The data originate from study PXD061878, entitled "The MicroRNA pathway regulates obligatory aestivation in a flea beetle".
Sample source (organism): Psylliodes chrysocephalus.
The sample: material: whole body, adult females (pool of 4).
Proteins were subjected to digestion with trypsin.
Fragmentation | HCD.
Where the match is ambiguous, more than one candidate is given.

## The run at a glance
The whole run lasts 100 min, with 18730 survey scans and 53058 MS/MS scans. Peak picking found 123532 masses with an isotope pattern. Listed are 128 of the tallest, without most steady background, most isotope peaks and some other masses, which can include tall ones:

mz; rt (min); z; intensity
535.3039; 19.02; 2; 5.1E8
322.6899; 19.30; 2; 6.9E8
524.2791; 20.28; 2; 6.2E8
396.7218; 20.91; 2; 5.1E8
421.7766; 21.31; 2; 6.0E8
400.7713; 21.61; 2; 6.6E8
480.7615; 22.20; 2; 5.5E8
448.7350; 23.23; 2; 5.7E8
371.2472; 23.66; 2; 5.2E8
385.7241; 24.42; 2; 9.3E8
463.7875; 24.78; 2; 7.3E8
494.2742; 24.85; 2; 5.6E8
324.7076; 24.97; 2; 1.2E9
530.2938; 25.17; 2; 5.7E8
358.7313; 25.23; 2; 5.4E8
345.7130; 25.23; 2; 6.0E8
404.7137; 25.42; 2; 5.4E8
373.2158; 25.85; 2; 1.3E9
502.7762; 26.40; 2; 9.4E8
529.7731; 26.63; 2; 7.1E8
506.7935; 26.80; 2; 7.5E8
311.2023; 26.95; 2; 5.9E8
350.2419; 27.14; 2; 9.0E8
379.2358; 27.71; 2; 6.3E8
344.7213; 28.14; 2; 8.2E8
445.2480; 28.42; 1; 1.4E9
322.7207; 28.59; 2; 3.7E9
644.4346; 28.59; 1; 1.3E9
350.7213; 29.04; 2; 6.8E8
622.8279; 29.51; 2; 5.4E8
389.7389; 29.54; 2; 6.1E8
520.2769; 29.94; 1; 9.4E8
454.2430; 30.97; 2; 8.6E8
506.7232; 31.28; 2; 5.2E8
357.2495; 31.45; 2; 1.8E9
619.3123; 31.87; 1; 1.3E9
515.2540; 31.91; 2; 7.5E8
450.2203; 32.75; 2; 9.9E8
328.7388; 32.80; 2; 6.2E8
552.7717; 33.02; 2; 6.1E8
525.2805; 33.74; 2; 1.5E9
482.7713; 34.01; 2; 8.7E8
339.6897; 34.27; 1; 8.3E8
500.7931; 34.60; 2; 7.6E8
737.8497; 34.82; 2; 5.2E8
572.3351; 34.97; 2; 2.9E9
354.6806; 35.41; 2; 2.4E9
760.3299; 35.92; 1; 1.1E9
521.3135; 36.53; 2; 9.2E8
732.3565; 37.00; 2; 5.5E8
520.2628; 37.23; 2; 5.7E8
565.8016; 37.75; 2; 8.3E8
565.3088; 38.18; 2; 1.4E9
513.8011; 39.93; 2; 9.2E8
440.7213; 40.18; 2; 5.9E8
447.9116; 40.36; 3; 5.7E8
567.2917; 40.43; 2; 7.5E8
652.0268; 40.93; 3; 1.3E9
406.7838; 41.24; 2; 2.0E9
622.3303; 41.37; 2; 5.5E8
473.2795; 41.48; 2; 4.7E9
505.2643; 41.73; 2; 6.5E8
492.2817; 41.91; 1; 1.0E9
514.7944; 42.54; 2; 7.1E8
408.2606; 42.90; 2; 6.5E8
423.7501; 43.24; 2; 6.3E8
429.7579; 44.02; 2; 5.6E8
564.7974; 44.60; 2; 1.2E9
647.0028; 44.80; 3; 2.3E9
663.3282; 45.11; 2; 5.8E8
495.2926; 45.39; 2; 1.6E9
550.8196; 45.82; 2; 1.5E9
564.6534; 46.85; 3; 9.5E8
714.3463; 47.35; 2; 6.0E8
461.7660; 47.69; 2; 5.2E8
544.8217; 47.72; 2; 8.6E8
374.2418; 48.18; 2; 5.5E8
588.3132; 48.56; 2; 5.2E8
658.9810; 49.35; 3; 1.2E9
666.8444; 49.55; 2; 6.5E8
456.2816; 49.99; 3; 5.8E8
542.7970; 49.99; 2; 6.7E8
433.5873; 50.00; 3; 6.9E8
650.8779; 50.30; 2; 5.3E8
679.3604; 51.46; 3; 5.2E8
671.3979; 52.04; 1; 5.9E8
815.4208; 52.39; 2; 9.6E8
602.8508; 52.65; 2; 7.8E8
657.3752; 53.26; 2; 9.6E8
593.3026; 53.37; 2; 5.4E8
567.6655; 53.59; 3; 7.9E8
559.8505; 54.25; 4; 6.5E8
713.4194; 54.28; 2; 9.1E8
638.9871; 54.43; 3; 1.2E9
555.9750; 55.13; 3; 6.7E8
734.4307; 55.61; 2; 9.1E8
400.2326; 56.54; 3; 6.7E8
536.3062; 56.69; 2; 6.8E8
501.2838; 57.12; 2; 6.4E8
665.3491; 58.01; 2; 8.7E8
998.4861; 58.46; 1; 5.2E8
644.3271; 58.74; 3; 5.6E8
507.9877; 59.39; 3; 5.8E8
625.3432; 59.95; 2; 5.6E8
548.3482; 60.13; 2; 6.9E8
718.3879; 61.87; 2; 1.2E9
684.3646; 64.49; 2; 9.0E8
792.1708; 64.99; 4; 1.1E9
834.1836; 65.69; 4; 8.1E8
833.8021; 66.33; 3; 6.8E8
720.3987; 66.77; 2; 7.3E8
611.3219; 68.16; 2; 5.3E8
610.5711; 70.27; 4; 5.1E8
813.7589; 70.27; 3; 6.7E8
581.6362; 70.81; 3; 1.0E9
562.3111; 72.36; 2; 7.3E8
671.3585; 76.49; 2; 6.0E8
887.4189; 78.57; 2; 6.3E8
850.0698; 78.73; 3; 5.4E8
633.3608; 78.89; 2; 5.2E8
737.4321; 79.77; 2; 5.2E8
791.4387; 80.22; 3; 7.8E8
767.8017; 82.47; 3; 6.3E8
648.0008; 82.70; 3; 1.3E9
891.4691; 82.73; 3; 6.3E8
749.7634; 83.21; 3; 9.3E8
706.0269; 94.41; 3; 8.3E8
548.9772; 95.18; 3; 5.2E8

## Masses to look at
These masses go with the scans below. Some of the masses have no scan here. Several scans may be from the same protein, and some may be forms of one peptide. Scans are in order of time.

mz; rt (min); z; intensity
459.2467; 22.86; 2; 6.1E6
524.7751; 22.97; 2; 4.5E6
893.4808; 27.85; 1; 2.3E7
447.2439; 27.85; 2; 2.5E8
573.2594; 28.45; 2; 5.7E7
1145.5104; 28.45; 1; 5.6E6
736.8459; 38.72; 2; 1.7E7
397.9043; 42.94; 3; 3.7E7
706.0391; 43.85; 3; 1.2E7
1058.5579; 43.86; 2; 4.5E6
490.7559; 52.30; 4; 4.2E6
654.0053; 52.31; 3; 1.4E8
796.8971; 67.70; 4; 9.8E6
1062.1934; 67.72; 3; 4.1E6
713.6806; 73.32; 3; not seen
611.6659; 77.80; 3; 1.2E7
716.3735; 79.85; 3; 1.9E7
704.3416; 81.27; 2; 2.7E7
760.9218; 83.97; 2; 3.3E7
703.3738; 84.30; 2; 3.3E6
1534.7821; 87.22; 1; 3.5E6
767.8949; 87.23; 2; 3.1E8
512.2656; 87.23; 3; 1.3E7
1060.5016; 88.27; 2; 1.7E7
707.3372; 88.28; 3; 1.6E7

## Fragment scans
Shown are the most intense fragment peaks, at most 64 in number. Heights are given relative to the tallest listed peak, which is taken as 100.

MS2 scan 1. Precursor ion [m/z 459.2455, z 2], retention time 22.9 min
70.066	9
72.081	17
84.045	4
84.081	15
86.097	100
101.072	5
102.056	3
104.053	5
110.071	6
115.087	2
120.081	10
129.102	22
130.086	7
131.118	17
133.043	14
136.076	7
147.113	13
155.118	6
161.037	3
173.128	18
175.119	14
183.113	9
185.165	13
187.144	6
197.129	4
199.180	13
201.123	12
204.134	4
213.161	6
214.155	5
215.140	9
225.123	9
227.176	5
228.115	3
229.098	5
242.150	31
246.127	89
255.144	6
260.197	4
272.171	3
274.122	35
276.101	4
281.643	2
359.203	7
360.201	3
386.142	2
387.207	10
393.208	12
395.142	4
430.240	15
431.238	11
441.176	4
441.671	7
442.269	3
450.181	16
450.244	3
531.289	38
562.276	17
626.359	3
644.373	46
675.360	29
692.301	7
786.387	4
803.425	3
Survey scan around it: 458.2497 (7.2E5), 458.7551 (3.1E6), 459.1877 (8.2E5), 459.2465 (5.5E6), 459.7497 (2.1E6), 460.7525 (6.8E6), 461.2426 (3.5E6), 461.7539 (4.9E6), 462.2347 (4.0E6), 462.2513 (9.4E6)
Match: C(+57.02)LLTASPR
ID confidence: 99%
Peak identities:
70.066	9	Imm-P
72.081	17	?
84.045	4	?
84.081	15	?
86.097	100	Imm-L/I
101.072	5	?
102.056	3	?
104.053	5	?
110.071	6	?
115.087	2	?
120.081	10	?
129.102	22	?
130.086	7	?
131.118	17	?
133.043	14	a1
136.076	7	?
147.113	13	?
155.118	6	?
161.037	3	?
173.128	18	?
175.119	14	y1
183.113	9	?
185.165	13	?
187.144	6	internal LT-CO
197.129	4	internal LT-H2O
199.180	13	internal LL-CO
201.123	12	?
204.134	4	?
213.161	6	?
214.155	5	?
215.140	9	internal LT
225.123	9	?
227.176	5	internal LL
228.115	3	?
229.098	5	?
242.150	31	?
246.127	89	a2
255.144	6	y2-NH3
260.197	4	?
272.171	3	y2
274.122	35	b2
276.101	4	?
281.643	2	?
359.203	7	y3
360.201	3	?
386.142	2	?
387.207	10	b3
393.208	12	?
395.142	4	?
430.240	15	y4
431.238	11	?
441.176	4	?
441.671	7	?
442.269	3	?
450.181	16	?
450.244	3	p-H2O++
531.289	38	y5
562.276	17	?
626.359	3	y6-H2O
644.373	46	y6
675.360	29	?
692.301	7	?
786.387	4	?
803.425	3	?

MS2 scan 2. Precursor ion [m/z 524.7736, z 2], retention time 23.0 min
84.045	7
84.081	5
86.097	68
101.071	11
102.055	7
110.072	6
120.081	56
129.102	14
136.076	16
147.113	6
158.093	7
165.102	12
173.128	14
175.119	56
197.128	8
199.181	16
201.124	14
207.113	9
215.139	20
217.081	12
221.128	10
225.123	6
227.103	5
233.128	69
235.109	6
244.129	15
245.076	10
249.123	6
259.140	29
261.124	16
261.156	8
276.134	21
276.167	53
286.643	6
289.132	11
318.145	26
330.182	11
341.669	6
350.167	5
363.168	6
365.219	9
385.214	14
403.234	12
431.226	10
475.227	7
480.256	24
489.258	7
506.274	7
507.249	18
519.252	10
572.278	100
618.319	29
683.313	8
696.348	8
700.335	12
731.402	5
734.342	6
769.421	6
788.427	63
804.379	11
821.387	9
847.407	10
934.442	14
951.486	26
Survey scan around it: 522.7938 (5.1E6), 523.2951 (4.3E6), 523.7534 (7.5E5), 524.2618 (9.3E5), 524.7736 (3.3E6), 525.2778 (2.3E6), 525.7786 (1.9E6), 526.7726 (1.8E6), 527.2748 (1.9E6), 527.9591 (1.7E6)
Match: PYGIVQDTR
ID confidence: 99%
Peak identities:
84.045	7	Imm-Q-NH3
84.081	5	?
86.097	68	Imm-L/I
101.071	11	Imm-Q
102.055	7	?
110.072	6	?
120.081	56	?
129.102	14	?
136.076	16	Imm-Y
147.113	6	?
158.093	7	y1-NH3
165.102	12	?
173.128	14	?
175.119	56	y1
197.128	8	?
199.181	16	?
201.124	14	?
207.113	9	?
215.139	20	?
217.081	12	internal DT
221.128	10	?
225.123	6	?
227.103	5	?
233.128	69	a2
235.109	6	?
244.129	15	?
245.076	10	?
249.123	6	?
259.140	29	y2-NH3
261.124	16	b2
261.156	8	?
276.134	21	?
276.167	53	y2
286.643	6	?
289.132	11	?
318.145	26	b3
330.182	11	?
341.669	6	?
350.167	5	?
363.168	6	?
365.219	9	?
385.214	14	?
403.234	12	a4
431.226	10	b4
475.227	7	?
480.256	24	?
489.258	7	?
506.274	7	?
507.249	18	?
519.252	10	y4
572.278	100	?
618.319	29	y5
683.313	8	?
696.348	8	?
700.335	12	?
731.402	5	y6
734.342	6	?
769.421	6	?
788.427	63	y7
804.379	11	?
821.387	9	?
847.407	10	?
934.442	14	?
951.486	26	y8

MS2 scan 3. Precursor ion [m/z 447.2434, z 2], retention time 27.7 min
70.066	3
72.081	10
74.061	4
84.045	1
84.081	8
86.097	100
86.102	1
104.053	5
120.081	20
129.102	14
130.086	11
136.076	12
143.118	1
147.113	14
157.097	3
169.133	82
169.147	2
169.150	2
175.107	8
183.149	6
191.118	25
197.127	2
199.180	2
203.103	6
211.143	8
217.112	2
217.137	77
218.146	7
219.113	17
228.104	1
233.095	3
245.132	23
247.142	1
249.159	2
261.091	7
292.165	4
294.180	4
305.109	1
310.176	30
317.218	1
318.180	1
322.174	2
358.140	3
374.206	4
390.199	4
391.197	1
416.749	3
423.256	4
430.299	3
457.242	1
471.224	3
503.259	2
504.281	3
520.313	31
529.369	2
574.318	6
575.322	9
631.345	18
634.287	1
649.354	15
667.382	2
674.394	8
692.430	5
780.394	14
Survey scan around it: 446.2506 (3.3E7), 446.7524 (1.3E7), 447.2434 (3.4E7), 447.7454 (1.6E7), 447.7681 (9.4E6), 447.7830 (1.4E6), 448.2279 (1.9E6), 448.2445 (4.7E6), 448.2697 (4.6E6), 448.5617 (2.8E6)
Match: LMEPIYK
ID confidence: 99%
Peak identities:
70.066	3	Imm-P
72.081	10	?
74.061	4	?
84.045	1	Imm-E-H2O
84.081	8	Imm-K-NH3
86.097	100	Imm-L/I
86.102	1	?
104.053	5	Imm-M
120.081	20	?
129.102	14	y1-H2O
130.086	11	y1-NH3
136.076	12	Imm-Y
143.118	1	?
147.113	14	y1
157.097	3	?
169.133	82	?
169.147	2	?
169.150	2	?
175.107	8	?
183.149	6	internal PI-CO
191.118	25	?
197.127	2	?
199.180	2	?
203.103	6	?
211.143	8	internal PI
217.112	2	?
217.137	77	a2
218.146	7	?
219.113	17	?
228.104	1	?
233.095	3	internal ME-CO
245.132	23	b2
247.142	1	?
249.159	2	?
261.091	7	internal ME
292.165	4	y2-H2O
294.180	4	?
305.109	1	?
310.176	30	y2
317.218	1	?
318.180	1	?
322.174	2	?
358.140	3	internal MEP
374.206	4	internal PIY
390.199	4	?
391.197	1	?
416.749	3	?
423.256	4	y3
430.299	3	?
457.242	1	?
471.224	3	b4
503.259	2	?
504.281	3	?
520.313	31	y4
529.369	2	?
574.318	6	?
575.322	9	?
631.345	18	y5-H2O
634.287	1	?
649.354	15	y5
667.382	2	?
674.394	8	?
692.430	5	?
780.394	14	y6

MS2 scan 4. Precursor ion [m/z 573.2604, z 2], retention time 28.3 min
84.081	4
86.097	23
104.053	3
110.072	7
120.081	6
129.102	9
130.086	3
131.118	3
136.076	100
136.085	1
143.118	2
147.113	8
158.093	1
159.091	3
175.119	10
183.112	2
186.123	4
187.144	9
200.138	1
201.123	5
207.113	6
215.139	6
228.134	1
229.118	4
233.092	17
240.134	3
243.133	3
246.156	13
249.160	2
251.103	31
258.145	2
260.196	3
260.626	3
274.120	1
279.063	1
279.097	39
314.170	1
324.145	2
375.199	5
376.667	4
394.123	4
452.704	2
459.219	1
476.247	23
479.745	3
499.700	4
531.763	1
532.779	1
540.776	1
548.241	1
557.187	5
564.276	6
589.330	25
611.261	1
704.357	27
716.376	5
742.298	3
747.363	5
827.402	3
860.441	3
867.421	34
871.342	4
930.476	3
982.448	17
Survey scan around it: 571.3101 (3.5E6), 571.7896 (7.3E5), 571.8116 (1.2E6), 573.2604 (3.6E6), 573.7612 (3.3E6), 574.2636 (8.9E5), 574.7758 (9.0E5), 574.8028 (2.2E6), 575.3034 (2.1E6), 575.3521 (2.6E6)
Match: YDYDITEAR
ID confidence: 99%
Peak identities:
84.081	4	?
86.097	23	Imm-L/I
104.053	3	?
110.072	7	?
120.081	6	?
129.102	9	?
130.086	3	?
131.118	3	?
136.076	100	Imm-Y
136.085	1	?
143.118	2	?
147.113	8	?
158.093	1	y1-NH3
159.091	3	?
175.119	10	y1
183.112	2	?
186.123	4	?
187.144	9	internal IT-CO
200.138	1	?
201.123	5	internal DI-CO
207.113	6	?
215.139	6	internal IT
228.134	1	?
229.118	4	internal DI
233.092	17	?
240.134	3	?
243.133	3	?
246.156	13	y2
249.160	2	?
251.103	31	a2
258.145	2	?
260.196	3	?
260.626	3	?
274.120	1	?
279.063	1	?
279.097	39	b2
314.170	1	?
324.145	2	?
375.199	5	y3
376.667	4	?
394.123	4	internal DYD
452.704	2	?
459.219	1	y4-NH3
476.247	23	y4
479.745	3	?
499.700	4	?
531.763	1	?
532.779	1	?
540.776	1	?
548.241	1	?
557.187	5	b4
564.276	6	?
589.330	25	y5
611.261	1	?
704.357	27	y6
716.376	5	?
742.298	3	?
747.363	5	?
827.402	3	?
860.441	3	?
867.421	34	y7
871.342	4	?
930.476	3	?
982.448	17	y8

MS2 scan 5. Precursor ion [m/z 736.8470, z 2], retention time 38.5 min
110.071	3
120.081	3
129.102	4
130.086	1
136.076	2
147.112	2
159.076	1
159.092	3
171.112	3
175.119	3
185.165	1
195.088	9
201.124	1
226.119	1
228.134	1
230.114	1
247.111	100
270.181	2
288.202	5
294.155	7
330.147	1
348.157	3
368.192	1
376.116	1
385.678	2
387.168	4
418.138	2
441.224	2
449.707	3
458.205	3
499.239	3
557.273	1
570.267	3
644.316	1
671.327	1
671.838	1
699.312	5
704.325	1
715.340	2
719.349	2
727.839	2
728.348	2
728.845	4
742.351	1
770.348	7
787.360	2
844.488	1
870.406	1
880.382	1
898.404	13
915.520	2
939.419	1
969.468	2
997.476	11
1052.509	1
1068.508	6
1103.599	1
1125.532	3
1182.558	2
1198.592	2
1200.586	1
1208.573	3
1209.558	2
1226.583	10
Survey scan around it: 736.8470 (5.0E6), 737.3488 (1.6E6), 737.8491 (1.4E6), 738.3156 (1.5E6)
Match: GHVFEEAQVAGTPM
ID confidence: 99%
Peak identities:
110.071	3	Imm-H
120.081	3	Imm-F
129.102	4	?
130.086	1	?
136.076	2	?
147.112	2	?
159.076	1	internal GT
159.092	3	?
171.112	3	internal VA
175.119	3	?
185.165	1	?
195.088	9	b2
201.124	1	?
226.119	1	?
228.134	1	internal QV
230.114	1	internal AGT
247.111	100	y2
270.181	2	?
288.202	5	?
294.155	7	b3
330.147	1	y3-H2O
348.157	3	y3
368.192	1	?
376.116	1	?
385.678	2	b7++
387.168	4	y4-H2O
418.138	2	?
441.224	2	b4
449.707	3	b8++
458.205	3	y5-H2O
499.239	3	b9++
557.273	1	y6-H2O
570.267	3	b5
644.316	1	?
671.327	1	?
671.838	1	?
699.312	5	b6
704.325	1	?
715.340	2	?
719.349	2	?
727.839	2	p-H2O++
728.348	2	?
728.845	4	?
742.351	1	a7
770.348	7	b7
787.360	2	?
844.488	1	?
870.406	1	a8
880.382	1	?
898.404	13	b8
915.520	2	?
939.419	1	?
969.468	2	?
997.476	11	b9
1052.509	1	?
1068.508	6	b10
1103.599	1	?
1125.532	3	b11
1182.558	2	?
1198.592	2	a12
1200.586	1	?
1208.573	3	b12-H2O
1209.558	2	b12-NH3
1226.583	10	b12

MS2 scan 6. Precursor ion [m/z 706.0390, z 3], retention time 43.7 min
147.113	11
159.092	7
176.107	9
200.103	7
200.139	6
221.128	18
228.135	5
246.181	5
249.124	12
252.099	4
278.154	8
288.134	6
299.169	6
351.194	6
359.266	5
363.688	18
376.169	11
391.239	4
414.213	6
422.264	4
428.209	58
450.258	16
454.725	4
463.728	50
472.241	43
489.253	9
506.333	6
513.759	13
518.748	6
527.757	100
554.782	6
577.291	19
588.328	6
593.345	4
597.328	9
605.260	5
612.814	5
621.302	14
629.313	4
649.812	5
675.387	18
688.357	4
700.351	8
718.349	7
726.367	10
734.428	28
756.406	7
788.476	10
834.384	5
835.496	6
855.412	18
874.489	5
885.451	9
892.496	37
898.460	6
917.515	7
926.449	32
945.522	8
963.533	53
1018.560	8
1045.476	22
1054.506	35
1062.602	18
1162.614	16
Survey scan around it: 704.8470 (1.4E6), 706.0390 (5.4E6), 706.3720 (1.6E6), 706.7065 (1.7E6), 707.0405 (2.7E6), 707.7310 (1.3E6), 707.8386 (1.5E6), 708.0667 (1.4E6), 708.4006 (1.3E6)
Match: RGHVFEEAQVAGTPMFIVK
ID confidence: 99%
Peak identities:
147.113	11	y1
159.092	7	?
176.107	9	?
200.103	7	internal AQ
200.139	6	internal QV-CO
221.128	18	?
228.135	5	internal QV
246.181	5	y2
249.124	12	?
252.099	4	?
278.154	8	?
288.134	6	?
299.169	6	b5++
351.194	6	?
359.266	5	y3
363.688	18	b6++
376.169	11	internal PMF
391.239	4	?
414.213	6	?
422.264	4	a4
428.209	58	b7++
450.258	16	b4
454.725	4	b8-H2O++
463.728	50	b8++
472.241	43	?
489.253	9	internal PMFI
506.333	6	y4
513.759	13	?
518.748	6	b9-H2O++
527.757	100	b9++
554.782	6	?
577.291	19	b10++
588.328	6	?
593.345	4	?
597.328	9	b5
605.260	5	?
612.814	5	b11++
621.302	14	?
629.313	4	?
649.812	5	?
675.387	18	?
688.357	4	?
700.351	8	?
718.349	7	?
726.367	10	b6
734.428	28	y6
756.406	7	?
788.476	10	?
834.384	5	?
835.496	6	?
855.412	18	b7
874.489	5	y8-H2O
885.451	9	?
892.496	37	y8
898.460	6	?
917.515	7	?
926.449	32	b8
945.522	8	y9-H2O
963.533	53	y9
1018.560	8	?
1045.476	22	?
1054.506	35	b9
1062.602	18	y10
1162.614	16	?
Likely interfering peptide: NGPVC(+57.02)EYFGITR, 2+, precursor 706.84. Ions: y5 593.35, y6 756.41, y7 885.45, y8 1045.48

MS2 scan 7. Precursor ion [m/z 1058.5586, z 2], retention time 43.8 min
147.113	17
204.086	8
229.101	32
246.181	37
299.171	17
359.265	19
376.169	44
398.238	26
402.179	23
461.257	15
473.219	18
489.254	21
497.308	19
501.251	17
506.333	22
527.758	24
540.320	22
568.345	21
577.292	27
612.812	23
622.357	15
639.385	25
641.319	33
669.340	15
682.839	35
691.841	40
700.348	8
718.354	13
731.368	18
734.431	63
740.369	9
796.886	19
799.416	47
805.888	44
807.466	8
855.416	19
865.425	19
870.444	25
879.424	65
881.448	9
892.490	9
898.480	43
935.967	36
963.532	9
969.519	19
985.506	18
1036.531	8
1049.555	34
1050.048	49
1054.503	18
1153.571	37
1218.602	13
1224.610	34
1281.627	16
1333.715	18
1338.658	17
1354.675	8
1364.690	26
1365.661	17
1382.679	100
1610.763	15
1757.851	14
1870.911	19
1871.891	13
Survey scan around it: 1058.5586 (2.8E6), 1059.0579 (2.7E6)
Same neutral mass as scan 6, at another charge and at about the same time. The peaks in common include that scan's b11++, y1, y2, y3, y4, y6, y8 and y9.
Match: RGHVFEEAQVAGTPMFIVK
ID confidence: 99%
Peak identities:
147.113	17	y1
204.086	8	?
229.101	32	internal PM
246.181	37	y2
299.171	17	internal AQV
359.265	19	y3
376.169	44	internal PMF
398.238	26	?
402.179	23	?
461.257	15	?
473.219	18	?
489.254	21	internal PMFI
497.308	19	?
501.251	17	?
506.333	22	y4
527.758	24	b9++
540.320	22	?
568.345	21	?
577.292	27	b10++
612.812	23	b11++
622.357	15	y12-H2O++
639.385	25	?
641.319	33	b12++
669.340	15	?
682.839	35	b13-H2O++
691.841	40	b13++
700.348	8	?
718.354	13	?
731.368	18	b14-H2O++
734.431	63	y6
740.369	9	b14++
796.886	19	b15-H2O++
799.416	47	?
805.888	44	b15++
807.466	8	?
855.416	19	b7
865.425	19	?
870.444	25	?
879.424	65	b16++
881.448	9	?
892.490	9	y8
898.480	43	?
935.967	36	b17++
963.532	9	y9
969.519	19	?
985.506	18	b18++
1036.531	8	?
1049.555	34	p-H2O++
1050.048	49	p-NH3++
1054.503	18	b9
1153.571	37	b10
1218.602	13	?
1224.610	34	b11
1281.627	16	b12
1333.715	18	?
1338.658	17	?
1354.675	8	?
1364.690	26	b13-H2O
1365.661	17	b13-NH3
1382.679	100	b13
1610.763	15	b15
1757.851	14	b16
1870.911	19	b17
1871.891	13	?

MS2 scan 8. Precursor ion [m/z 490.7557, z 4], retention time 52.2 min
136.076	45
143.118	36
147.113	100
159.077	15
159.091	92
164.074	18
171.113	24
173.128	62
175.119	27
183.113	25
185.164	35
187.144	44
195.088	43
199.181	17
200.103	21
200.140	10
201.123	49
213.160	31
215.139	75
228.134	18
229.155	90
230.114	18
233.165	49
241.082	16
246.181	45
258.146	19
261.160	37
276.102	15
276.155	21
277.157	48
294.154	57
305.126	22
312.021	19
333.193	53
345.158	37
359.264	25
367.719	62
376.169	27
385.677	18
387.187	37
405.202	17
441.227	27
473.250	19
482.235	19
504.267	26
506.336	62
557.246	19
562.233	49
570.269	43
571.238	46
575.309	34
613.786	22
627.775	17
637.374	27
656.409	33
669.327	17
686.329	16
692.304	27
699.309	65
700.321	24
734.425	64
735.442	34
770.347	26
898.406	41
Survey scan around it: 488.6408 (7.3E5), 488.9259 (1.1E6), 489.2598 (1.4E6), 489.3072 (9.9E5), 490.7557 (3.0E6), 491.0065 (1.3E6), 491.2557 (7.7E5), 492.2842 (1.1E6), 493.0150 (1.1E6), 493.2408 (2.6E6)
Against scan 6, the neutral mass is about 156.10 Da lighter. Shared peaks include scan 6's y1, y2, y3, y4 and y6. Shifted by that mass: scan 6's b4 to 294.15 (b3 here), b5 to 441.23 (b4 here), b6 to 570.27 (b5 here), b7 to 699.31 (b6 here), b8 to 770.35 (b7 here).
Match: GHVFEEAQVAGTPMFIVK
ID confidence: 99%
Peak identities:
136.076	45	?
143.118	36	?
147.113	100	y1
159.077	15	?
159.091	92	?
164.074	18	?
171.113	24	?
173.128	62	?
175.119	27	?
183.113	25	?
185.164	35	?
187.144	44	?
195.088	43	b2
199.181	17	?
200.103	21	?
200.140	10	?
201.123	49	?
213.160	31	?
215.139	75	?
228.134	18	internal VAG
229.155	90	y2-NH3
230.114	18	internal AGT
233.165	49	?
241.082	16	?
246.181	45	y2
258.146	19	?
261.160	37	?
276.102	15	?
276.155	21	?
277.157	48	?
294.154	57	b3
305.126	22	?
312.021	19	?
333.193	53	?
345.158	37	?
359.264	25	y3
367.719	62	y6++
376.169	27	internal PMF
385.677	18	b7++
387.187	37	?
405.202	17	?
441.227	27	b4
473.250	19	?
482.235	19	?
504.267	26	?
506.336	62	y4
557.246	19	?
562.233	49	?
570.269	43	b5
571.238	46	?
575.309	34	?
613.786	22	b12++
627.775	17	?
637.374	27	y5
656.409	33	?
669.327	17	?
686.329	16	?
692.304	27	?
699.309	65	b6
700.321	24	?
734.425	64	y6
735.442	34	?
770.347	26	b7
898.406	41	b8

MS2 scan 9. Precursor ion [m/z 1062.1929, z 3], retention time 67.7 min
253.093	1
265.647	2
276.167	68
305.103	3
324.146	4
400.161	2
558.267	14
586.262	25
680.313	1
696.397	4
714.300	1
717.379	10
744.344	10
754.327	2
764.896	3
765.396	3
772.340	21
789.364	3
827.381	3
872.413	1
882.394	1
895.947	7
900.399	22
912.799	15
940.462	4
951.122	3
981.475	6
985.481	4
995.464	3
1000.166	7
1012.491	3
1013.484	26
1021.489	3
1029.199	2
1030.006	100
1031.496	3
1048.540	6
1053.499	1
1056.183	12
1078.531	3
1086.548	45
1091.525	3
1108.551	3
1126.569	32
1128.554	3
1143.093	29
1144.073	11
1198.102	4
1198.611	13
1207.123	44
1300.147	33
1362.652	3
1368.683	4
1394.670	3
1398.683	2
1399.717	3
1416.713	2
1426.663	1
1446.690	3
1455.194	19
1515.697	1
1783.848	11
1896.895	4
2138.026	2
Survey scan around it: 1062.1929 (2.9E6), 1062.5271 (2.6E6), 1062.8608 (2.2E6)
Match: SVFDHWQILPGNPMEAGTRPYGIVQDTR
ID confidence: 90%
Peak identities:
253.093	1	internal DH
265.647	2	?
276.167	68	y2
305.103	3	?
324.146	4	internal HW
400.161	2	internal FDH
558.267	14	a5
586.262	25	b5
680.313	1	?
696.397	4	?
714.300	1	?
717.379	10	y13++
744.344	10	a6
754.327	2	b6-H2O
764.896	3	?
765.396	3	?
772.340	21	b6
789.364	3	?
827.381	3	?
872.413	1	?
882.394	1	b7-H2O
895.947	7	y16++
900.399	22	b7
912.799	15	?
940.462	4	?
951.122	3	?
981.475	6	y18++
985.481	4	?
995.464	3	b8-H2O
1000.166	7	?
1012.491	3	?
1013.484	26	b8
1021.489	3	y19-NH3++
1029.199	2	?
1030.006	100	y19++
1031.496	3	?
1048.540	6	y9
1053.499	1	?
1056.183	12	p-H2O+++
1078.531	3	?
1086.548	45	y20++
1091.525	3	?
1108.551	3	b9-H2O
1126.569	32	b9
1128.554	3	?
1143.093	29	y21++
1144.073	11	?
1198.102	4	y22-H2O++
1198.611	13	y22-NH3++
1207.123	44	y22++
1300.147	33	y23++
1362.652	3	?
1368.683	4	y24++
1394.670	3	?
1398.683	2	?
1399.717	3	?
1416.713	2	y13-NH3
1426.663	1	?
1446.690	3	b26-NH3++
1455.194	19	b26++
1515.697	1	?
1783.848	11	?
1896.895	4	?
2138.026	2	?

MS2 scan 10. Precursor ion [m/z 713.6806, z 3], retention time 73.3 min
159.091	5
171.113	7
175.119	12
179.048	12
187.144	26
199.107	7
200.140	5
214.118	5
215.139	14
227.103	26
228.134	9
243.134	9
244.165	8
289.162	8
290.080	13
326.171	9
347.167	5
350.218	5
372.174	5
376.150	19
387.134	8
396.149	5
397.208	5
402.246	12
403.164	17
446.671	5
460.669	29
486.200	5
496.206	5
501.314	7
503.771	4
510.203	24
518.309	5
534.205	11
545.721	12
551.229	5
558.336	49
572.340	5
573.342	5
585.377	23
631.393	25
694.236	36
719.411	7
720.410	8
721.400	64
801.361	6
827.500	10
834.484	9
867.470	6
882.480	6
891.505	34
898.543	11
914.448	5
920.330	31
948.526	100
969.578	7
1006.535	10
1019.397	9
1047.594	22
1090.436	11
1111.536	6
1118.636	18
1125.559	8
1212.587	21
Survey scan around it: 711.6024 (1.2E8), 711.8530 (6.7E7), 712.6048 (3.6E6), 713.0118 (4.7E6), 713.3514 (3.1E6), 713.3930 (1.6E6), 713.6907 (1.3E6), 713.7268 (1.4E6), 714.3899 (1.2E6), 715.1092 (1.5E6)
Match: C(+57.02)EIMC(+57.02)PEVAVGGIYGVLNR as its M+2 isotope
ID confidence: 99%
Peak identities:
159.091	5	?
171.113	7	internal VA
175.119	12	y1
179.048	12	?
187.144	26	?
199.107	7	internal PE-CO
200.140	5	internal LN-CO
214.118	5	internal VGG
215.139	14	internal EI-CO
227.103	26	internal PE
228.134	9	internal LN
243.134	9	internal EI
244.165	8	?
289.162	8	y2
290.080	13	b2
326.171	9	internal PEV
347.167	5	?
350.218	5	?
372.174	5	?
376.150	19	?
387.134	8	internal C(+57.02)PE
396.149	5	?
397.208	5	internal PEVA
402.246	12	y3
403.164	17	b3
446.671	5	?
460.669	29	?
486.200	5	internal C(+57.02)PEV
496.206	5	?
501.314	7	y4
503.771	4	?
510.203	24	?
518.309	5	?
534.205	11	b4
545.721	12	?
551.229	5	?
558.336	49	y5
572.340	5	?
573.342	5	?
585.377	23	?
631.393	25	?
694.236	36	b5
719.411	7	?
720.410	8	?
721.400	64	y6
801.361	6	?
827.500	10	?
834.484	9	y7
867.470	6	?
882.480	6	?
891.505	34	y8
898.543	11	?
914.448	5	?
920.330	31	b7
948.526	100	y9
969.578	7	?
1006.535	10	?
1019.397	9	b8
1047.594	22	y10
1090.436	11	b9
1111.536	6	?
1118.636	18	y11
1125.559	8	?
1212.587	21	?

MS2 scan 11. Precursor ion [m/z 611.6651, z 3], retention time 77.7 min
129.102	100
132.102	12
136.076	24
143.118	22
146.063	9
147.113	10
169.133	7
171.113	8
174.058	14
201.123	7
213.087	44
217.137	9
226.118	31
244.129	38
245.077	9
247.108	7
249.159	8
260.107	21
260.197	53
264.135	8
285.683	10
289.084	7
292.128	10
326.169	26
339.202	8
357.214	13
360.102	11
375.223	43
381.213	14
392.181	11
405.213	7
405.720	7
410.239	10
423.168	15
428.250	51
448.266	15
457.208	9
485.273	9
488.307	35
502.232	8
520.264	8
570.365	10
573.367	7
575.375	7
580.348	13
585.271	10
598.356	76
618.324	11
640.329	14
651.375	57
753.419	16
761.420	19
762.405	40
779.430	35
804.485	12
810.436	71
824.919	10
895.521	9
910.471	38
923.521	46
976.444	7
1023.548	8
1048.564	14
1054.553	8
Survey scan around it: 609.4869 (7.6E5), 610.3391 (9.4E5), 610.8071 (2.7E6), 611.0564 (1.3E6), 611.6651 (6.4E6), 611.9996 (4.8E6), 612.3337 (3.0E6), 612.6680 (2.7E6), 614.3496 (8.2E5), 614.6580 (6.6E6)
Match: GLKEGLPDLMQYLDKL
ID confidence: 99%
Peak identities:
129.102	100	?
132.102	12	y1
136.076	24	Imm-Y
143.118	22	a2
146.063	9	?
147.113	10	?
169.133	7	?
171.113	8	b2
174.058	14	?
201.123	7	?
213.087	44	internal PD
217.137	9	?
226.118	31	?
244.129	38	internal DK
245.077	9	?
247.108	7	?
249.159	8	?
260.107	21	internal MQ
260.197	53	y2
264.135	8	internal QY-CO
285.683	10	?
289.084	7	?
292.128	10	internal QY
326.169	26	internal LPD
339.202	8	b7-H2O++
357.214	13	y3-H2O
360.102	11	?
375.223	43	y3
381.213	14	y6-H2O++
392.181	11	internal YLD
405.213	7	internal QYL
405.720	7	b8++
410.239	10	b4-H2O
423.168	15	internal MQY
428.250	51	b4
448.266	15	?
457.208	9	internal PDLM
485.273	9	b5
488.307	35	y4
502.232	8	?
520.264	8	?
570.365	10	a6
573.367	7	?
575.375	7	?
580.348	13	b6-H2O
585.271	10	internal PDLMQ
598.356	76	b6
618.324	11	y10++
640.329	14	?
651.375	57	y5
753.419	16	?
761.420	19	y6-H2O
762.405	40	y6-NH3
779.430	35	y6
804.485	12	?
810.436	71	b8
824.919	10	?
895.521	9	a9
910.471	38	y7
923.521	46	b9
976.444	7	?
1023.548	8	y8
1048.564	14	?
1054.553	8	b10

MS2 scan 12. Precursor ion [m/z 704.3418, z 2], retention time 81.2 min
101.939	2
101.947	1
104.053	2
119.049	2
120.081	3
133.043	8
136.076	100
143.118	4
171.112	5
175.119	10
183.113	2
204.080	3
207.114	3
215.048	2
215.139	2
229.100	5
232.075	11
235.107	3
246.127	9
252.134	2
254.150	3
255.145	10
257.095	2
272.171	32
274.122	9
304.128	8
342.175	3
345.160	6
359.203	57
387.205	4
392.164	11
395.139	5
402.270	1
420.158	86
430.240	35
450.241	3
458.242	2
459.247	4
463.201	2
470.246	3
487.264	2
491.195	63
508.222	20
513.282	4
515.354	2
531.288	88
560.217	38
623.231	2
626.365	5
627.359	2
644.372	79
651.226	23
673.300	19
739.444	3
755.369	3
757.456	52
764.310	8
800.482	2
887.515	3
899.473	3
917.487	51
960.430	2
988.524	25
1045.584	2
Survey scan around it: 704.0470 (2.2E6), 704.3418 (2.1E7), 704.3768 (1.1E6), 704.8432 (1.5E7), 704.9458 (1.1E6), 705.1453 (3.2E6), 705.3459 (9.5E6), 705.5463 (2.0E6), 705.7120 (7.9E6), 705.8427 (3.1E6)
Relative to scan 1, the neutral mass is about 490.19 Da heavier. Shared peaks include that scan's y1, y2, y3, y4, y5 and y6. Moved by the same mass: scan 1's b2 to 764.31 (b6 here).
Match: C(+39.99)LYAC(+57.02)LLTASPR
ID confidence: 75%
Peak identities:
101.939	2	?
101.947	1	?
104.053	2	?
119.049	2	?
120.081	3	?
133.043	8	Imm-C(cam)
136.076	100	Imm-Y
143.118	4	?
171.112	5	?
175.119	10	y1
183.113	2	?
204.080	3	internal AC(+57.02)-CO
207.114	3	internal YA-CO
215.048	2	?
215.139	2	internal LT
229.100	5	a2
232.075	11	internal AC(+57.02)
235.107	3	internal YA
246.127	9	internal C(+57.02)L-CO
252.134	2	?
254.150	3	?
255.145	10	y2-NH3
257.095	2	b2
272.171	32	y2
274.122	9	internal C(+57.02)L
304.128	8	?
342.175	3	y3-NH3
345.160	6	internal AC(+57.02)L
359.203	57	y3
387.205	4	internal C(+57.02)LL
392.164	11	a3
395.139	5	internal YAC(+57.02)
402.270	1	?
420.158	86	b3
430.240	35	y4
450.241	3	y8-H2O++
458.242	2	internal AC(+57.02)LL
459.247	4	y8++
463.201	2	a4
470.246	3	?
487.264	2	?
491.195	63	b4
508.222	20	internal LYAC(+57.02)
513.282	4	y5-H2O
515.354	2	?
531.288	88	y5
560.217	38	?
623.231	2	a5
626.365	5	y6-H2O
627.359	2	?
644.372	79	y6
651.226	23	b5
673.300	19	?
739.444	3	y7-H2O
755.369	3	?
757.456	52	y7
764.310	8	b6
800.482	2	?
887.515	3	?
899.473	3	y8-H2O
917.487	51	y8
960.430	2	b8-H2O
988.524	25	y9
1045.584	2	?

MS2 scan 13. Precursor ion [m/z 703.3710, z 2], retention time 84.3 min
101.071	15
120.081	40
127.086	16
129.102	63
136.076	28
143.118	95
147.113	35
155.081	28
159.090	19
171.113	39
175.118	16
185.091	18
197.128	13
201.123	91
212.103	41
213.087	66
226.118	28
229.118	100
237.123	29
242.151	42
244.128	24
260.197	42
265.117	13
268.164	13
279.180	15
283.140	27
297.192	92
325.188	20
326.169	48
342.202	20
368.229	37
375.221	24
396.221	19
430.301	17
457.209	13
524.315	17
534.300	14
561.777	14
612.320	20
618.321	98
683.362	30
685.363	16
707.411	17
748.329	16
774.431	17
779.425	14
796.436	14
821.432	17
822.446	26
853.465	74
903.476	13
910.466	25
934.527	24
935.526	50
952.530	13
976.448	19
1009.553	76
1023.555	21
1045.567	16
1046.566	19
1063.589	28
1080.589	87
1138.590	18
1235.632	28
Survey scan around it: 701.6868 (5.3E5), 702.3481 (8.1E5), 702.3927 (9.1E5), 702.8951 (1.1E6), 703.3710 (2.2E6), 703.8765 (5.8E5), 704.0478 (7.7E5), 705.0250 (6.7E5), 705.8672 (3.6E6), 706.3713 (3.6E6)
Against scan 11, this peptide measures about 427.25 Da lighter. Shared peaks include scan 11's b2, y2, y3, y6, y7, y8 and y10++.
Match: GLPDLMQYLDKL
ID confidence: 99%
Peak identities:
101.071	15	Imm-Q
120.081	40	?
127.086	16	?
129.102	63	?
136.076	28	Imm-Y
143.118	95	a2
147.113	35	?
155.081	28	?
159.090	19	?
171.113	39	b2
175.118	16	?
185.091	18	?
197.128	13	?
201.123	91	?
212.103	41	?
213.087	66	?
226.118	28	?
229.118	100	?
237.123	29	?
242.151	42	?
244.128	24	?
260.197	42	y2
265.117	13	?
268.164	13	b3
279.180	15	?
283.140	27	?
297.192	92	?
325.188	20	?
326.169	48	internal LPD
342.202	20	?
368.229	37	?
375.221	24	y3
396.221	19	?
430.301	17	?
457.209	13	internal PDLM
524.315	17	?
534.300	14	?
561.777	14	?
612.320	20	?
618.321	98	y10++
683.362	30	?
685.363	16	?
707.411	17	?
748.329	16	internal PDLMQY
774.431	17	?
779.425	14	y6
796.436	14	?
821.432	17	?
822.446	26	?
853.465	74	?
903.476	13	?
910.466	25	y7
934.527	24	?
935.526	50	?
952.530	13	?
976.448	19	?
1009.553	76	?
1023.555	21	y8
1045.567	16	?
1046.566	19	?
1063.589	28	?
1080.589	87	?
1138.590	18	y9
1235.632	28	y10

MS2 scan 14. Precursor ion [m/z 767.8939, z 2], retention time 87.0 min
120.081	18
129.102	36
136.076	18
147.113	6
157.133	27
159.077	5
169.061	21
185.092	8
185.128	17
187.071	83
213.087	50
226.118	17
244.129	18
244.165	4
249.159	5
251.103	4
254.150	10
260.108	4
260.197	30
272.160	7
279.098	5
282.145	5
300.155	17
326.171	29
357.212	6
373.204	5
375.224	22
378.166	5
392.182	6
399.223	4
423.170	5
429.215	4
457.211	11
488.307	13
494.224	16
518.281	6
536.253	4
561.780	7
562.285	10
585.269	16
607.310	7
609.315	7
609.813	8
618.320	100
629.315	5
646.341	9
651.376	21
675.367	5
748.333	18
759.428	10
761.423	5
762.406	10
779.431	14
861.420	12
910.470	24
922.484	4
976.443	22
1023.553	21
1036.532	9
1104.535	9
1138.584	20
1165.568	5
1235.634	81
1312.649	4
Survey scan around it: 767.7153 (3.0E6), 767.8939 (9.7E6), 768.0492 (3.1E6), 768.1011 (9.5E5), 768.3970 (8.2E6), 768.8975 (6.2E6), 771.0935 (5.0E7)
Compared with scan 13, this peptide measures about 129.05 Da heavier. Recurring here: scan 13's y2, y3, y6, y7, y8, y9, y10 and y10++. Moved by the same mass: scan 13's b2 to 300.16 (b3 here).
Match: EGLPDLMQYLDKL
ID confidence: 99%
Peak identities:
120.081	18	?
129.102	36	?
136.076	18	Imm-Y
147.113	6	?
157.133	27	?
159.077	5	a2
169.061	21	b2-H2O
185.092	8	internal PD-CO
185.128	17	?
187.071	83	b2
213.087	50	internal PD
226.118	17	?
244.129	18	internal DK
244.165	4	?
249.159	5	?
251.103	4	?
254.150	10	?
260.108	4	internal MQ
260.197	30	y2
272.160	7	a3
279.098	5	?
282.145	5	b3-H2O
300.155	17	b3
326.171	29	internal LPD
357.212	6	y3-H2O
373.204	5	?
375.224	22	y3
378.166	5	?
392.182	6	internal YLD
399.223	4	?
423.170	5	internal MQY
429.215	4	?
457.211	11	internal PDLM
488.307	13	y4
494.224	16	b5-H2O
518.281	6	?
536.253	4	internal LMQY
561.780	7	?
562.285	10	?
585.269	16	internal PDLMQ
607.310	7	b6-H2O
609.315	7	y10-H2O++
609.813	8	y10-NH3++
618.320	100	y10++
629.315	5	?
646.341	9	?
651.376	21	y5
675.367	5	?
748.333	18	internal PDLMQY
759.428	10	?
761.423	5	y6-H2O
762.406	10	y6-NH3
779.431	14	y6
861.420	12	?
910.470	24	y7
922.484	4	?
976.443	22	?
1023.553	21	y8
1036.532	9	?
1104.535	9	?
1138.584	20	y9
1165.568	5	?
1235.634	81	y10
1312.649	4	?

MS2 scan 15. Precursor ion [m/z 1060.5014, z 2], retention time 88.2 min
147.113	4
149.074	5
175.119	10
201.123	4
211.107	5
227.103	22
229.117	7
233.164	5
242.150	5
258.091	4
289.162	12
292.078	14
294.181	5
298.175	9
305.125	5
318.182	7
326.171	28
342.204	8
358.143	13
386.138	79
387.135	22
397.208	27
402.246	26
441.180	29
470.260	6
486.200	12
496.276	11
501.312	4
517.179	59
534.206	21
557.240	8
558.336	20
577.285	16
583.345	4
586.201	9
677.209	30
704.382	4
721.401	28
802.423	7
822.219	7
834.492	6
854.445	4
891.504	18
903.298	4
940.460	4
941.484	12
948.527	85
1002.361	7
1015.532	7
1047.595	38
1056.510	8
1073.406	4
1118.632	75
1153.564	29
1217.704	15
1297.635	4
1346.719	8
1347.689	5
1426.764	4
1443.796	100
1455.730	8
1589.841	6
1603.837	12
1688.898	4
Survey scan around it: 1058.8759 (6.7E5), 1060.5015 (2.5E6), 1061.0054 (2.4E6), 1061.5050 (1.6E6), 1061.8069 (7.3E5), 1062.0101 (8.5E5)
Match: C(+39.99)EIMC(+57.02)PEVAVGGIYGVLNR
ID confidence: 70%
Peak identities:
147.113	4	?
149.074	5	?
175.119	10	y1
201.123	4	internal EV-CO
211.107	5	internal EV-H2O
227.103	22	internal PE
229.117	7	internal EV
233.164	5	?
242.150	5	?
258.091	4	internal C(+57.02)P
289.162	12	y2
292.078	14	internal MC(+57.02)
294.181	5	?
298.175	9	?
305.125	5	?
318.182	7	?
326.171	28	internal PEV
342.204	8	?
358.143	13	a3
386.138	79	b3
387.135	22	internal C(+57.02)PE
397.208	27	internal PEVA
402.246	26	y3
441.180	29	?
470.260	6	?
486.200	12	internal C(+57.02)PEV
496.276	11	internal PEVAV
501.312	4	y4
517.179	59	b4
534.206	21	internal EIMC(+57.02)
557.240	8	?
558.336	20	y5
577.285	16	?
583.345	4	?
586.201	9	?
677.209	30	b5
704.382	4	?
721.401	28	y6
802.423	7	y15++
822.219	7	?
834.492	6	?
854.445	4	?
891.504	18	y8
903.298	4	b7
940.460	4	?
941.484	12	?
948.527	85	y9
1002.361	7	?
1015.532	7	?
1047.595	38	y10
1056.510	8	?
1073.406	4	b9
1118.632	75	y11
1153.564	29	?
1217.704	15	y12
1297.635	4	?
1346.719	8	?
1347.689	5	?
1426.764	4	y14-NH3
1443.796	100	y14
1455.730	8	?
1589.841	6	?
1603.837	12	y15
1688.898	4	?

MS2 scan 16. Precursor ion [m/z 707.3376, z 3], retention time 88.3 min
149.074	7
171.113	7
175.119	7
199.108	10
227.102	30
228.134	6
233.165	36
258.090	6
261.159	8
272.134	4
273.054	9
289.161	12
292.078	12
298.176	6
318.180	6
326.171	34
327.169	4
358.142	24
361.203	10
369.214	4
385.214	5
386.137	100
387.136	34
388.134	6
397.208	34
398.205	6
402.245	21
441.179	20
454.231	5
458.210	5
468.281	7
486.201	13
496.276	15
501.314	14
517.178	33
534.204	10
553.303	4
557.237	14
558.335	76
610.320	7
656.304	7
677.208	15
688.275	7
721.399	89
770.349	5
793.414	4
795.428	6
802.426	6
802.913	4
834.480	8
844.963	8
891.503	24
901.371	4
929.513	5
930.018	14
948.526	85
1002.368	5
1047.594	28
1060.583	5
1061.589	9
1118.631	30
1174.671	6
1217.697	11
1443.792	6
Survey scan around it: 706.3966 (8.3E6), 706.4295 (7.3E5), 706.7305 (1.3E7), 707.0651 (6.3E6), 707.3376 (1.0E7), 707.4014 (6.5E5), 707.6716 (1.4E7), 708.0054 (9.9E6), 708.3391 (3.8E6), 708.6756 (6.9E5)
Match: C(+39.99)EIMC(+57.02)PEVAVGGIYGVLNR
ID confidence: 75%
Peak identities:
149.074	7	?
171.113	7	internal VA
175.119	7	y1
199.108	10	internal PE-CO
227.102	30	internal PE
228.134	6	internal LN
233.165	36	?
258.090	6	internal C(+57.02)P
261.159	8	?
272.134	4	y2-NH3
273.054	9	b2
289.161	12	y2
292.078	12	internal MC(+57.02)
298.176	6	?
318.180	6	?
326.171	34	internal PEV
327.169	4	?
358.142	24	a3
361.203	10	y6++
369.214	4	?
385.214	5	?
386.137	100	b3
387.136	34	internal C(+57.02)PE
388.134	6	?
397.208	34	internal PEVA
398.205	6	?
402.245	21	y3
441.179	20	?
454.231	5	?
458.210	5	?
468.281	7	?
486.201	13	internal C(+57.02)PEV
496.276	15	internal PEVAV
501.314	14	y4
517.178	33	b4
534.204	10	internal EIMC(+57.02)
553.303	4	?
557.237	14	?
558.335	76	y5
610.320	7	?
656.304	7	?
677.208	15	b5
688.275	7	?
721.399	89	y6
770.349	5	?
793.414	4	y15-H2O++
795.428	6	?
802.426	6	?
802.913	4	?
834.480	8	y7
844.963	8	?
891.503	24	y8
901.371	4	?
929.513	5	?
930.018	14	?
948.526	85	y9
1002.368	5	b8
1047.594	28	y10
1060.583	5	?
1061.589	9	?
1118.631	30	y11
1174.671	6	?
1217.697	11	y12
1443.792	6	y14

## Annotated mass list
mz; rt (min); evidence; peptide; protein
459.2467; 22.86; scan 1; C(+57.02)LLTASPR; Tr-type G domain-containing protein (A0A9P0CXX5)
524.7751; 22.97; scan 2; PYGIVQDTR; Tr-type G domain-containing protein (A0A9P0CXX5)
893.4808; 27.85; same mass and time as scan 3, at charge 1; LMEPIYK; Tr-type G domain-containing protein (A0A9P0CXX5)
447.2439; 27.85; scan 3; LMEPIYK; Tr-type G domain-containing protein (A0A9P0CXX5)
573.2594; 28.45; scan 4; YDYDITEAR; Tr-type G domain-containing protein (A0A9P0CXX5)
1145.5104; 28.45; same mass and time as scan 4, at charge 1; YDYDITEAR; Tr-type G domain-containing protein (A0A9P0CXX5)
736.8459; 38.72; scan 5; GHVFEEAQVAGTPM; Tr-type G domain-containing protein (A0A9P0CXX5)
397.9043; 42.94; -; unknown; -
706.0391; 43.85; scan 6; RGHVFEEAQVAGTPMFIVK; Tr-type G domain-containing protein (A0A9P0CXX5)
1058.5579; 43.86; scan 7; RGHVFEEAQVAGTPMFIVK; Tr-type G domain-containing protein (A0A9P0CXX5)
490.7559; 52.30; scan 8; GHVFEEAQVAGTPMFIVK; Tr-type G domain-containing protein (A0A9P0CXX5)
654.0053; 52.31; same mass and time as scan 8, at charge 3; GHVFEEAQVAGTPMFIVK; Tr-type G domain-containing protein (A0A9P0CXX5)
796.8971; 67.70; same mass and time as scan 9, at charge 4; SVFDHWQILPGNPMEAGTRPYGIVQDTR; Tr-type G domain-containing protein (A0A9P0CXX5)
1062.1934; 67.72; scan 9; SVFDHWQILPGNPMEAGTRPYGIVQDTR; Tr-type G domain-containing protein (A0A9P0CXX5)
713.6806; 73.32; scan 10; C(+57.02)EIMC(+57.02)PEVAVGGIYGVLNR as its M+2 isotope; Tr-type G domain-containing protein (A0A9P0CXX5)
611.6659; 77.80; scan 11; GLKEGLPDLMQYLDKL; Tr-type G domain-containing protein (A0A9P0CXX5)
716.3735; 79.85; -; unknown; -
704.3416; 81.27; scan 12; C(+39.99)LYAC(+57.02)LLTASPR (uncertain); Tr-type G domain-containing protein (A0A9P0CXX5), if the peptide is right
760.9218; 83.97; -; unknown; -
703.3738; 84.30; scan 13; GLPDLMQYLDKL; Tr-type G domain-containing protein (A0A9P0CXX5)
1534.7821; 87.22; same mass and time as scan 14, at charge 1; EGLPDLMQYLDKL; Tr-type G domain-containing protein (A0A9P0CXX5)
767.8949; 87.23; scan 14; EGLPDLMQYLDKL; Tr-type G domain-containing protein (A0A9P0CXX5)
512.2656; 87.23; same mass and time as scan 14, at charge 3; EGLPDLMQYLDKL; Tr-type G domain-containing protein (A0A9P0CXX5)
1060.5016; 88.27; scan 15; C(+39.99)EIMC(+57.02)PEVAVGGIYGVLNR (uncertain); Tr-type G domain-containing protein (A0A9P0CXX5), if the peptide is right
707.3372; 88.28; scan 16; C(+39.99)EIMC(+57.02)PEVAVGGIYGVLNR (uncertain); Tr-type G domain-containing protein (A0A9P0CXX5), if the peptide is right

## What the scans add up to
- Scans 1, 2, 3, 4, 5, 6, 7, 8, 9, 10, 11, 13 and 14: 12 peptides of Tr-type G domain-containing protein (PSYICH_LOCUS7220, A0A9P0CXX5). These scans cover residues 625-633, 718-751, 753-771, 798-825 and 829-844 of its 844 residues. Scans 12, 15 and 16 may belong here too.